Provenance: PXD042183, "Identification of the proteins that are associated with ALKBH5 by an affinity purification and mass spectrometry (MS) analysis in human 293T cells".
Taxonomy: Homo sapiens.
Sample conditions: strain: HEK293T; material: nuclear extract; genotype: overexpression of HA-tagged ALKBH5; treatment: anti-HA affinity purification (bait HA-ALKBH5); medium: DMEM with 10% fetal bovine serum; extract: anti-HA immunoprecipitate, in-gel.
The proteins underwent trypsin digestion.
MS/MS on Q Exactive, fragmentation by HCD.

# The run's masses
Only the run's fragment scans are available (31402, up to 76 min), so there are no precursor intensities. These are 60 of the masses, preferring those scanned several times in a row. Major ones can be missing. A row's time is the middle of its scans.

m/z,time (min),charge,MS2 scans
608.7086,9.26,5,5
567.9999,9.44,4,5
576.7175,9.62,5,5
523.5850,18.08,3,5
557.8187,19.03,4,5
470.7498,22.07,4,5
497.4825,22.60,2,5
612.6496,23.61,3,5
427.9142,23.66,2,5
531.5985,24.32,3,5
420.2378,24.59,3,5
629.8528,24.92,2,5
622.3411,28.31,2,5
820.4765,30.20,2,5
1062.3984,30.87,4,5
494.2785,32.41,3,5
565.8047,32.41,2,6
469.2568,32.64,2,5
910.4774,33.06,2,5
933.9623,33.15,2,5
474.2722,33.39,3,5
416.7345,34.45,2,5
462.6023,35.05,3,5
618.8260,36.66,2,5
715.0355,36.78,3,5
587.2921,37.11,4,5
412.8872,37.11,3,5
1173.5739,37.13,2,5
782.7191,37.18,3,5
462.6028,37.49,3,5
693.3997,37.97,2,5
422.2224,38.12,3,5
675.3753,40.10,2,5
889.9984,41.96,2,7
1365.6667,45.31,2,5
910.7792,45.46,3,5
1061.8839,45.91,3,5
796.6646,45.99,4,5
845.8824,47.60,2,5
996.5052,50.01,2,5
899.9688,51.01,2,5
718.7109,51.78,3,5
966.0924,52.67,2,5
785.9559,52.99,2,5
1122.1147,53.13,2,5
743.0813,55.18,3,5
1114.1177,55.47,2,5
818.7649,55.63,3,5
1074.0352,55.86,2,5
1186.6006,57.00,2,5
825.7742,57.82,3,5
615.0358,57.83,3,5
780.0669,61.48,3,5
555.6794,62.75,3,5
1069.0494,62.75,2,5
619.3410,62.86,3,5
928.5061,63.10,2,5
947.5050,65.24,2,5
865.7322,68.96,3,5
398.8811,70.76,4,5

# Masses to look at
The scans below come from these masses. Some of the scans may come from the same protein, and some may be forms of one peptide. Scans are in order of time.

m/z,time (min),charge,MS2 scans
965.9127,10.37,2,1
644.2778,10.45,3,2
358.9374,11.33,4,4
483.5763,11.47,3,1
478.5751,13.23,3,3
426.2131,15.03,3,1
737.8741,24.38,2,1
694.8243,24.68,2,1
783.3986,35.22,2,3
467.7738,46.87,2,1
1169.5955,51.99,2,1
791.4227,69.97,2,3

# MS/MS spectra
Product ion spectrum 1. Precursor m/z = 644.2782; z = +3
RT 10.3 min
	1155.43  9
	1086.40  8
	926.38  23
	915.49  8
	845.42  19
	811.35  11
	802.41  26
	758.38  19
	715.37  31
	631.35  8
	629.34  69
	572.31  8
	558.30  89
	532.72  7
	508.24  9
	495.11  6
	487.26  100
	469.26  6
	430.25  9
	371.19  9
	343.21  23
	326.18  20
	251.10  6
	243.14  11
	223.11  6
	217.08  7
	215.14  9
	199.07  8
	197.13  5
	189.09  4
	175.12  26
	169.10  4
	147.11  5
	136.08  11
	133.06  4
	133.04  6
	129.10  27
Possible peptides:
  KSYESSEDC(cam)SEAAGSPAR (99%)
Marked peaks: y1 175.12, y3 343.21, y4 430.25, y5 487.26, y6 558.30, y7 629.34, y8 758.38, y9 845.42, b4 508.24, b7 811.35, b8 926.38, b9 1086.40, y3-NH3 326.18, y5-H2O 469.26, b10-H2O 1155.43, int(PA) 169.10, int(ES-CO) 189.09, int(ES-H2O) 199.07, int(ES) 217.08, int(SY-CO) 223.11, int(SY) 251.10, C(cam) immonium 133.04, Y immonium 136.08

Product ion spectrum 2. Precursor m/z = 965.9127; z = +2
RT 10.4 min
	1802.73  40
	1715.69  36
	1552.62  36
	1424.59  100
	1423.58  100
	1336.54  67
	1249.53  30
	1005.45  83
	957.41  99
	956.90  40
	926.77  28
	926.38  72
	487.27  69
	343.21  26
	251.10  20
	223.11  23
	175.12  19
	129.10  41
Same neutral mass as scan 1, in a different charge state and at about the same time. The peaks in common include scan 1's b8, y1, y3 and y5.
Possible peptides:
  KSYESSEDC(cam)SEAAGSPAR (99%)
Marked peaks: y1 175.12, y3 343.21, y5 487.27, y10 1005.45, y12 1249.53, y13 1336.54, y14 1423.58, y15 1552.62, y16 1715.69, y17 1802.73, b8 926.38, parent-H2O(2+) 956.90, parent-NH3(2+) 957.41, int(SY-CO) 223.11, int(SY) 251.10, y14+i 1424.59

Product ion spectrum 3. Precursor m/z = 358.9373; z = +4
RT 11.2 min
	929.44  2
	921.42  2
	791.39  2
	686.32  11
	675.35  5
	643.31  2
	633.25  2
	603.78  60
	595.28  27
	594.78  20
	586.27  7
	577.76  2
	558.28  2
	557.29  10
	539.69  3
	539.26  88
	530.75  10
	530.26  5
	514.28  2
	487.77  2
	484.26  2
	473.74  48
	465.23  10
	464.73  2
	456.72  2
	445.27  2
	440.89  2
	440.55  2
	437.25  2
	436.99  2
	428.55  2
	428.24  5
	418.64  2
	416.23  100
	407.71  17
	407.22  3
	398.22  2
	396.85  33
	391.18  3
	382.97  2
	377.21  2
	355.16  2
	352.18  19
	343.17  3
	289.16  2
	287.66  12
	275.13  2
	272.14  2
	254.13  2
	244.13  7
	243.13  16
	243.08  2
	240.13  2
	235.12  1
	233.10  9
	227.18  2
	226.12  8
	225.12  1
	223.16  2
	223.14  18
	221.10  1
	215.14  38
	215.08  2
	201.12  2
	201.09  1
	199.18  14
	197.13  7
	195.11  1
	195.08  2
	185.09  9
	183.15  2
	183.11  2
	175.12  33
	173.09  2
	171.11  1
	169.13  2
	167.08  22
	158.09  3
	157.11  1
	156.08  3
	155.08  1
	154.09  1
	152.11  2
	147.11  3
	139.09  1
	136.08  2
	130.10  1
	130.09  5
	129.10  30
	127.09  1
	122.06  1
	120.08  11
Possible peptides:
  ILEMDKEENRR (99%)
Marked peaks: y1 175.12, y3 445.27, y3(2+) 223.14, y4(2+) 287.66, y5(2+) 352.18, y5(3+) 235.12, y6(2+) 416.23, y7(2+) 473.74, y8(2+) 539.26, y9(2+) 603.78, y10(3+) 440.55, b2 227.18, y1-H2O 157.11, y1-NH3 158.09, y3-NH3 428.24, y4-NH3 557.29, y5-NH3 686.32, y5-H2O(2+) 343.17, y6-H2O(2+) 407.22, y6-NH3(2+) 407.71, y7-H2O(2+) 464.73, y7-NH3(2+) 465.23, y8-H2O(2+) 530.26, y8-NH3(2+) 530.75, y9-H2O(2+) 594.78, y9-NH3(2+) 595.28, a2 199.18, int(LE-CO) 215.14, int(LE-H2O) 225.12, int(LE) 243.13, int(DK) 244.13, y10(3+)+i 440.89

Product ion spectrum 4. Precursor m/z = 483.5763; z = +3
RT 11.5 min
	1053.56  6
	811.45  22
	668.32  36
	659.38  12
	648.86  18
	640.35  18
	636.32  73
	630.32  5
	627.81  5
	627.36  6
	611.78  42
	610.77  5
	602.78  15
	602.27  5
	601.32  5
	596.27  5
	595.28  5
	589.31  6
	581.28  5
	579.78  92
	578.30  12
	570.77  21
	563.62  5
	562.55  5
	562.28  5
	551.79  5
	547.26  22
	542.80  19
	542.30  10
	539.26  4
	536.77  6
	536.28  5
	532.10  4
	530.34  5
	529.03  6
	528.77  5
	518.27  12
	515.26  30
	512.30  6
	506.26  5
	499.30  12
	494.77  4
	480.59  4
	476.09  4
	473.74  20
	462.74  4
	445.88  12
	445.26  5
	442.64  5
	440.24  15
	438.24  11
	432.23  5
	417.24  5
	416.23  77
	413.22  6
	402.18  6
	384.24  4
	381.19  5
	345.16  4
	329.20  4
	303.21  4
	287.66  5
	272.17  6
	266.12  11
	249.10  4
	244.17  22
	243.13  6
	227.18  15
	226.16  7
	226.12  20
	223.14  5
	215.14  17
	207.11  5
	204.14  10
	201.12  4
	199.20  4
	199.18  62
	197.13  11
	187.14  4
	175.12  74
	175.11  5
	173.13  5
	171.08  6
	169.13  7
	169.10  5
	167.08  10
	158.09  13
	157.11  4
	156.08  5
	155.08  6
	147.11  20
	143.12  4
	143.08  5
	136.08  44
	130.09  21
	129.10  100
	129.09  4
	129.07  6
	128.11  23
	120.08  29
Compared with scan 3, the neutral mass is about 15.99 Da heavier. The peaks in common include that scan's b2, y1, y3, y3(2+), y4(2+), y6(2+) and y7(2+). Shifted by that mass, divided by the ion's charge: that scan's y8(2+) to 547.26, y9(2+) to 611.78, y10(3+) to 445.88.
Possible peptides:
  ILEM(ox)DKEENRR (90%)
Marked peaks: y1 175.12, y3 445.26, y3(2+) 223.14, y4(2+) 287.66, y6(2+) 416.23, y7(2+) 473.74, y8(2+) 547.26, y9(2+) 611.78, y10(2+) 668.32, y10(3+) 445.88, b2 227.18, y1-H2O 157.11, y1-NH3 158.09, y8-CH4SO(2+) 515.26, y9-CH4SO(2+) 579.78, y9-H2O(2+) 602.78, y10-CH4SO(2+) 636.32, a2 199.18

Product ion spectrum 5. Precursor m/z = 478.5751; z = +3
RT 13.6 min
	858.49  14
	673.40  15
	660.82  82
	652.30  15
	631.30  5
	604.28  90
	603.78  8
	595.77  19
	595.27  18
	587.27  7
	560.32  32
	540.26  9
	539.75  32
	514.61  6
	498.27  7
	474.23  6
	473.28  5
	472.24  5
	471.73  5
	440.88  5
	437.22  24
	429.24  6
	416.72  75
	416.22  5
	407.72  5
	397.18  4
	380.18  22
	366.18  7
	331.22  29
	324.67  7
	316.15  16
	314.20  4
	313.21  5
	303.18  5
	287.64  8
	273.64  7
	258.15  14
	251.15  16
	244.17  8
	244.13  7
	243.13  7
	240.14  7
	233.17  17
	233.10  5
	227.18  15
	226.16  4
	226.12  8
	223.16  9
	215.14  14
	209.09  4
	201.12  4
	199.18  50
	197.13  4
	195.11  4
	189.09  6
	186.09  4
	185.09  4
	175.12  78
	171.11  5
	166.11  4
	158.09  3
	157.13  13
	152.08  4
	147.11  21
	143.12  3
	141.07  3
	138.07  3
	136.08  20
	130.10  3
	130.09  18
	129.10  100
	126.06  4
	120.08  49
Against scan 3, this peptide measures about 0.98 Da heavier. The peaks in common include scan 3's b2 and y1. Shifted by that mass, divided by the ion's charge: scan 3's y6(2+) to 416.72, y7(2+) to 474.23, y8(2+) to 539.75, y9(2+) to 604.28, y10(3+) to 440.88.
Possible peptides:
  ILEMDKEEN(deam)RR (99%)
Marked peaks: y1 175.12, y2 331.22, y2(2+) 166.11, y6(2+) 416.72, y7(2+) 474.23, y8(2+) 539.75, y9(2+) 604.28, y10(2+) 660.82, y10(3+) 440.88, b2 227.18, y1-NH3 158.09, y2-H2O 313.21, y2-NH3 314.20, y6-H2O(2+) 407.72, y9-H2O(2+) 595.27, y9-NH3(2+) 595.77, y10-NH3(2+) 652.30, a2 199.18, int(LE-CO) 215.14, int(KE-H2O) 240.14, int(LE) 243.13, int(DK) 244.13, int(KE) 258.15

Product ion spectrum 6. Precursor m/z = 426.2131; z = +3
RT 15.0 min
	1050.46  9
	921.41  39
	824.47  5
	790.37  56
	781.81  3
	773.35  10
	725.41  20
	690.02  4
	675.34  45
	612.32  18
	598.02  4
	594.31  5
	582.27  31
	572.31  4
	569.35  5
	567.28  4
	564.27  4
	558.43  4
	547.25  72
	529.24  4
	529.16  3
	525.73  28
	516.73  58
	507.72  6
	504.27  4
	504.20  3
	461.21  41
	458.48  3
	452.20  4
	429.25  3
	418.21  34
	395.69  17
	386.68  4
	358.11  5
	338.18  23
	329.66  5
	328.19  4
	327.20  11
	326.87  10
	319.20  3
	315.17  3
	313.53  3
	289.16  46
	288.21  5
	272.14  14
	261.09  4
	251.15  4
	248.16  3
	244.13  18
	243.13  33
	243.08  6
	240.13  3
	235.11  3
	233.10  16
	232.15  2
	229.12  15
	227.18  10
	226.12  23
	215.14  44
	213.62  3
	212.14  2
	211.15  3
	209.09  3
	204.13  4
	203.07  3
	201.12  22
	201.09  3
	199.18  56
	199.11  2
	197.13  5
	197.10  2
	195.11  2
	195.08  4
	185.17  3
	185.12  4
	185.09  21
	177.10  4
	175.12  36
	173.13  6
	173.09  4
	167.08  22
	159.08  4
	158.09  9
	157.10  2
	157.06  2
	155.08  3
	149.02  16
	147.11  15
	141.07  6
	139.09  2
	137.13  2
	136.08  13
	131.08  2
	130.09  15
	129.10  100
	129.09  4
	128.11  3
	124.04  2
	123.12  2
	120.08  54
Against scan 3, this peptide measures about 156.10 Da lighter. Recurring here: scan 3's b2 and y1. Shifted by that mass, divided by the ion's charge: scan 3's y3 to 289.16 (y2 here), y6(2+) to 338.18 (y5(2+) here), y7(2+) to 395.69 (y6(2+) here), y8(2+) to 461.21 (y7(2+) here), y9(2+) to 525.73 (y8(2+) here).
Possible peptides:
  ILEMDKEENR (99%)
Marked peaks: y1 175.12, y2 289.16, y3 418.21, y4 547.25, y5 675.34, y5(2+) 338.18, y6 790.37, y6(2+) 395.69, y7 921.41, y7(2+) 461.21, y8 1050.46, y8(2+) 525.73, y9(2+) 582.27, b2 227.18, y1-NH3 158.09, y2-NH3 272.14, y4-H2O 529.24, y5-NH3(2+) 329.66, y6-NH3 773.35, y6-H2O(2+) 386.68, y7-H2O(2+) 452.20, y8-H2O(2+) 516.73, a2 199.18, int(LE-CO) 215.14, int(EM-CO) 233.10, int(EM-H2O) 243.08, int(LE) 243.13, int(DK) 244.13, int(EM) 261.09

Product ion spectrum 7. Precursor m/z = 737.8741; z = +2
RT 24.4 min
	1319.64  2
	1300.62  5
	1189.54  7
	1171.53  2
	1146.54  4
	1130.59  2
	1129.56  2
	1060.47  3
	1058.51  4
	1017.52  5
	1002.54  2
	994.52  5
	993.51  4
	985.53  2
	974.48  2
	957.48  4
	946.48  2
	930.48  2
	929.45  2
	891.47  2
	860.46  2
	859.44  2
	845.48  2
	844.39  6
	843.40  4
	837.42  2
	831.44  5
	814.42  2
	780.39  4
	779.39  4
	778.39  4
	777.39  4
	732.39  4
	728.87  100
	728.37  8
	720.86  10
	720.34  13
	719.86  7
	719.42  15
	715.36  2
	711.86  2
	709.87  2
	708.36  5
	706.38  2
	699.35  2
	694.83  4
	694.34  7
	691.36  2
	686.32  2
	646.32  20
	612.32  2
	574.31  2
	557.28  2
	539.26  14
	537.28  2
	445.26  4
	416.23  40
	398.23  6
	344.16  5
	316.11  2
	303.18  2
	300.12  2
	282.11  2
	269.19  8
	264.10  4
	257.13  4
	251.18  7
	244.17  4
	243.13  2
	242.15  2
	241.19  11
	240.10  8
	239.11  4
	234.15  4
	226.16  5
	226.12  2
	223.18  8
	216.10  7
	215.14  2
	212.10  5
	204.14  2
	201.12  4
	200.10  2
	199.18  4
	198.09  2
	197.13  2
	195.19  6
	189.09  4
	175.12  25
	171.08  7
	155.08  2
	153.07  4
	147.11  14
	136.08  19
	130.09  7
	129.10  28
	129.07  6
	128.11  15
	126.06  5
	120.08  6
Against scan 3, the neutral mass is about 42.01 Da heavier. Shared peaks include that scan's y1, y3, y6(2+) and y8(2+). Shifted by that mass: scan 3's b2 to 269.19.
Possible peptides:
  (ac)-ILEMDKEENRR (90%)
Marked peaks: y1 175.12, y3 445.26, y4 574.31, y6 831.44, y6(2+) 416.23, y7 946.48, y8(2+) 539.26, y10 1319.64, b2 269.19, b3 398.23, b10 1300.62, y4-NH3 557.28, y5-NH3 686.32, y6-NH3 814.42, y7-NH3 929.45, y9-NH3 1189.54, b2-H2O 251.18, a1 128.11, a2 241.19, parent-H2O(2+) 728.87, int(LE-CO) 215.14, int(LE) 243.13

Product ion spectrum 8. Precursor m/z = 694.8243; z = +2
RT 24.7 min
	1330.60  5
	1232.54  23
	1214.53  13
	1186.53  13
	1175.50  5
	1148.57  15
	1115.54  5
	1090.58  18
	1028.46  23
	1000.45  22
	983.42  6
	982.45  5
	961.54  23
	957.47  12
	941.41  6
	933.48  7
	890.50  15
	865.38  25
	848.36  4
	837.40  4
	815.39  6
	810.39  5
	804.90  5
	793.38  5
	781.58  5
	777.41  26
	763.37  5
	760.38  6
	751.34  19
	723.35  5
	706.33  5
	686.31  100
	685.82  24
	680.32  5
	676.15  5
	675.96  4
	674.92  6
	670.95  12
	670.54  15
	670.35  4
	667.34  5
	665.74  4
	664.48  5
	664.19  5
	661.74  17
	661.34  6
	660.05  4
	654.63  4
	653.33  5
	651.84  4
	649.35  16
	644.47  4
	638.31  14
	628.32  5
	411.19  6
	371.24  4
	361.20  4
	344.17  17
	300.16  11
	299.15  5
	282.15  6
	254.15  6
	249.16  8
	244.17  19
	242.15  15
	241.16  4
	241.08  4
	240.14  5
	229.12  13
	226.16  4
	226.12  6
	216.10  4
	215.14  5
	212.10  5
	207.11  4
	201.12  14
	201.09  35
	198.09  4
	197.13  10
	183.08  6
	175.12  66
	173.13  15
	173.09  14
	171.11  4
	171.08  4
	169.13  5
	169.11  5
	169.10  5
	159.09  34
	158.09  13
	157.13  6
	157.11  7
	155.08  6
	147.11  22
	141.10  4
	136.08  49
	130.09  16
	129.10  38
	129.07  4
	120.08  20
Possible peptides:
  RGSFSSENYWR (99%)
Marked peaks: y1 175.12, y2 361.20, y4 638.31, y7 941.41, y10 1232.54, b7 751.34, b8 865.38, b9 1028.46, b10 1214.53, y1-H2O 157.11, y1-NH3 158.09, y2-NH3 344.17, b8-NH3 848.36, a7 723.35, a10 1186.53, parent-H2O(2+) 685.82, parent-NH3(2+) 686.31, F immonium 120.08, Y immonium 136.08, W immonium 159.09

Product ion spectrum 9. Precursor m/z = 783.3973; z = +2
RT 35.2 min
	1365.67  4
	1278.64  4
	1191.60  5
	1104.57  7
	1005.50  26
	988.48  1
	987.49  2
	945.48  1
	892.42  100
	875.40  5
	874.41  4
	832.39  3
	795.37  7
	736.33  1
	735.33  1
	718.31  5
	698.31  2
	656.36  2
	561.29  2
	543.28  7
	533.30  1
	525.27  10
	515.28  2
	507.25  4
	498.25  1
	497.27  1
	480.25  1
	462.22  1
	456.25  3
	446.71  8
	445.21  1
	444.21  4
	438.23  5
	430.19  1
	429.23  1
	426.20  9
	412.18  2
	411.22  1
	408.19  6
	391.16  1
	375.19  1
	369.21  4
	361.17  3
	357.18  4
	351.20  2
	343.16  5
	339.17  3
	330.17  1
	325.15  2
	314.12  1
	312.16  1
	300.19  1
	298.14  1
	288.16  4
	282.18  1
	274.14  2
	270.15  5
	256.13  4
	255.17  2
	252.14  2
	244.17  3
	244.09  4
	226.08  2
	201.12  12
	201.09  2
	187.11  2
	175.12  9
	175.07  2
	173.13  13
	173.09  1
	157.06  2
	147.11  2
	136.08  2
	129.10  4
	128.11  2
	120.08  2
Possible peptides:
  SLSSSVLPPSYASDR (99%)
Marked peaks: y1 175.12, y6 698.31, y7 795.37, y8 892.42, y8(2+) 446.71, y9 1005.50, y10 1104.57, y11 1191.60, y12 1278.64, y13 1365.67, b2 201.12, b3 288.16, b4 375.19, b5 462.22, b6 561.29, y8-H2O 874.41, y8-NH3 875.40, y9-H2O 987.49, y9-NH3 988.48, b3-H2O 270.15, b4-H2O 357.18, b5-H2O 444.21, b6-H2O 543.28, b7-H2O 656.36, a2 173.13, a6 533.30, int(SS-H2O) 157.06, int(SS) 175.07, int(SV) 187.11, int(SSV-H2O) 256.13, int(SSV) 274.14, int(SVL-H2O) 282.18, int(SVL) 300.19, int(SSSV) 361.17, int(PPSY) 445.21, Y immonium 136.08

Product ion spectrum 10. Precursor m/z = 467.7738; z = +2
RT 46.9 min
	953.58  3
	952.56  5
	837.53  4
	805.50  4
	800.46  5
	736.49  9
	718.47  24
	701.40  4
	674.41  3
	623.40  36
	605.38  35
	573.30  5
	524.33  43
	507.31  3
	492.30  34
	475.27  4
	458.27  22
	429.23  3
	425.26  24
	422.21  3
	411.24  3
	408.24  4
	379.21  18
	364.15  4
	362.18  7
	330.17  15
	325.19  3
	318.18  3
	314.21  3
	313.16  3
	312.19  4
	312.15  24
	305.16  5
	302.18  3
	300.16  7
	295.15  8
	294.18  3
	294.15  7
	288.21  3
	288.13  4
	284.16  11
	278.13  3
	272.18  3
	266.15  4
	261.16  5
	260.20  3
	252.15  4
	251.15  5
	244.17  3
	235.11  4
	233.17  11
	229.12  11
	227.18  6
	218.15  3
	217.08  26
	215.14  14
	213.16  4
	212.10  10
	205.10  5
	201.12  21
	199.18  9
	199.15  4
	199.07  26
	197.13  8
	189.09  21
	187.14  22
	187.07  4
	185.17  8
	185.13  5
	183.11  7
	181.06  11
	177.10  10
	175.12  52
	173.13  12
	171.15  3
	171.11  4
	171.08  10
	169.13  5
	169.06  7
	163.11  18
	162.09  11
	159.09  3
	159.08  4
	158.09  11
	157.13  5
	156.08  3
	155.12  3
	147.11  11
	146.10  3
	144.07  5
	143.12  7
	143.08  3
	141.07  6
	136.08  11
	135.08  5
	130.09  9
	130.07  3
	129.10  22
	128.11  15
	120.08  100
Possible peptides:
  ESLIFGLR (95%)
  DTLGLFLR (5%)
The fragments do not clearly separate these candidates.
Marked peaks (best match): y1 175.12, y2 288.21, y4 492.30, y5 605.38, y6 718.47, y7 805.50, b2 217.08, b3 330.17, y1-NH3 158.09, y4-NH3 475.27, b2-H2O 199.07, a2 189.09, a3 302.18, int(SLI) 314.21, int(IFG) 318.18, F immonium 120.08

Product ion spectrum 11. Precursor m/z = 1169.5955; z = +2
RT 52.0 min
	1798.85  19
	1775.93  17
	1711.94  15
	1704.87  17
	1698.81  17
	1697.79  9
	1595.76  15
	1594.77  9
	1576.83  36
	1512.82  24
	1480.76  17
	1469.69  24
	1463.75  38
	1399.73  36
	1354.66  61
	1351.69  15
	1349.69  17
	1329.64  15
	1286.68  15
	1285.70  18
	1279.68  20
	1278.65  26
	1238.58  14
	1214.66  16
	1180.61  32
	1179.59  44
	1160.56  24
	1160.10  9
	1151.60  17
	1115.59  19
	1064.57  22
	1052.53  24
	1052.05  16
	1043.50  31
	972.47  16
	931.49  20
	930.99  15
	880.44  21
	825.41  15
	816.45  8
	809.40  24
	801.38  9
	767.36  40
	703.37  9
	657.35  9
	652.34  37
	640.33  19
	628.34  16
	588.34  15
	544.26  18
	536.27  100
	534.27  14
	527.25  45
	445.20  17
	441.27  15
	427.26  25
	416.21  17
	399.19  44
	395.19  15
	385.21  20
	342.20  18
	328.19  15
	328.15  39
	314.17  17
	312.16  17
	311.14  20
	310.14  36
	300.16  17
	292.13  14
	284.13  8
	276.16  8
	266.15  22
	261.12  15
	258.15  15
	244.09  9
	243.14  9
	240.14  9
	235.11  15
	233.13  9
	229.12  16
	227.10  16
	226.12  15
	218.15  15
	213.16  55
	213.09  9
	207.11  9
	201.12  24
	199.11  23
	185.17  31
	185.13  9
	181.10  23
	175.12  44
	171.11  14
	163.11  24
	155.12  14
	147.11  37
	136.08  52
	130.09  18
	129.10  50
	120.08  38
Possible peptides:
  LVVDLTDIDPDVAYSSVPYEK (99%)
Marked peaks: y1 147.11, y2 276.16, y4 536.27, y7 809.40, y8 972.47, y9 1043.50, y12 1354.66, y13 1469.69, y15 1697.79, y16 1798.85, b2 213.16, b4 427.26, y1-H2O 129.10, y1-NH3 130.09, y2-H2O 258.15, a2 185.17, int(PDV) 312.16, int(VVD) 314.17, int(VDL) 328.19, Y immonium 136.08
Probable second peptide in the scan: YAPTEAQLNAVDALIDSM(ox)SLAK [z=2] - y2 218.15, b2 235.11, y6 652.34, y7 767.36, y8 880.44, y10 1064.57, y11 1179.59, y14 1463.75, y15 1576.83, y17 1775.93

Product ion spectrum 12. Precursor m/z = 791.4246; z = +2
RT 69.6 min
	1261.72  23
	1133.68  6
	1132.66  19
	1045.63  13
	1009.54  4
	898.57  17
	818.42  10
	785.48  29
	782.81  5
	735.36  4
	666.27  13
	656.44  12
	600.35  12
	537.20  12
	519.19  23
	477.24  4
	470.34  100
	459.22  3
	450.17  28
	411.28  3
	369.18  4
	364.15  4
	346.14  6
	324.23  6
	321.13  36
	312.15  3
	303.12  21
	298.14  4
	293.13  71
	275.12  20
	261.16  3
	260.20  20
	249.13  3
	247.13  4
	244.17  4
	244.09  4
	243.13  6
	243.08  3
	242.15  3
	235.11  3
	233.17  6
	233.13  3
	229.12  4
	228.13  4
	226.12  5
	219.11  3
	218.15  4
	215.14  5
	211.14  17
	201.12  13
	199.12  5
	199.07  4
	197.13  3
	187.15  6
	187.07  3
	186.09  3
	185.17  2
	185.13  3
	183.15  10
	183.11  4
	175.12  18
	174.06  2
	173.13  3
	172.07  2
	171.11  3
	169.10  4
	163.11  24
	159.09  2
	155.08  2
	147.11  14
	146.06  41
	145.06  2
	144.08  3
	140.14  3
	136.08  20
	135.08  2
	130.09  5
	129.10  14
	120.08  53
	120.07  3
Possible peptides:
  (ac)-MFESFIESVPLLK (85%)
Marked peaks: y1 147.11, y2 260.20, y4 470.34, y6 656.44, y7 785.48, y8 898.57, y9 1045.63, y10 1132.66, y11 1261.72, b1 174.06, b2 321.13, b3 450.17, b4 537.20, y1-H2O 129.10, y1-NH3 130.09, b2-H2O 303.12, b4-H2O 519.19, b5-H2O 666.27, a1 146.06, a2 293.13, int(PL-CO) 183.15, int(VP) 197.13, int(PL) 211.14, int(IE-CO) 215.14, int(FI-CO) 233.17, int(SF) 235.11, int(IE) 243.13, int(FI) 261.16, int(PLL) 324.23, int(FES-H2O) 346.14, int(FES) 364.15, F immonium 120.08

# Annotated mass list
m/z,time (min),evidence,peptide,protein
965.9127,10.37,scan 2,KSYESSEDC(cam)SEAAGSPAR,ALKBH5
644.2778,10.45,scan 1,KSYESSEDC(cam)SEAAGSPAR,ALKBH5
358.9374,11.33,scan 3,ILEMDKEENRR,ALKBH5
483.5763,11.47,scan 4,ILEM(ox)DKEENRR,ALKBH5
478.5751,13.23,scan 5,ILEMDKEEN(deam)RR,ALKBH5
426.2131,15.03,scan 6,ILEMDKEENR,ALKBH5
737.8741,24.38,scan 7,(ac)-ILEMDKEENRR,ALKBH5
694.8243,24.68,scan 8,RGSFSSENYWR,ALKBH5
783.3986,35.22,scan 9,SLSSSVLPPSYASDR,ALKBH5
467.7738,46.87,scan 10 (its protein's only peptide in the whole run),ESLIFGLR,LRRCC1 (rests on one peptide)
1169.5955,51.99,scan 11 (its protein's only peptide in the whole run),LVVDLTDIDPDVAYSSVPYEK,LTA4H (rests on one peptide)
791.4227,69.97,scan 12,(ac)-MFESFIESVPLLK,PRKAR2A

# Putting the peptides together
- Scans 1, 2, 3, 4, 5, 6, 7, 8 and 9: 5 peptides of RNA demethylase ALKBH5 (ALKBH5, Q6P6C2). These scans cover residues 296-310, 339-349 and 359-387 of its 394 residues.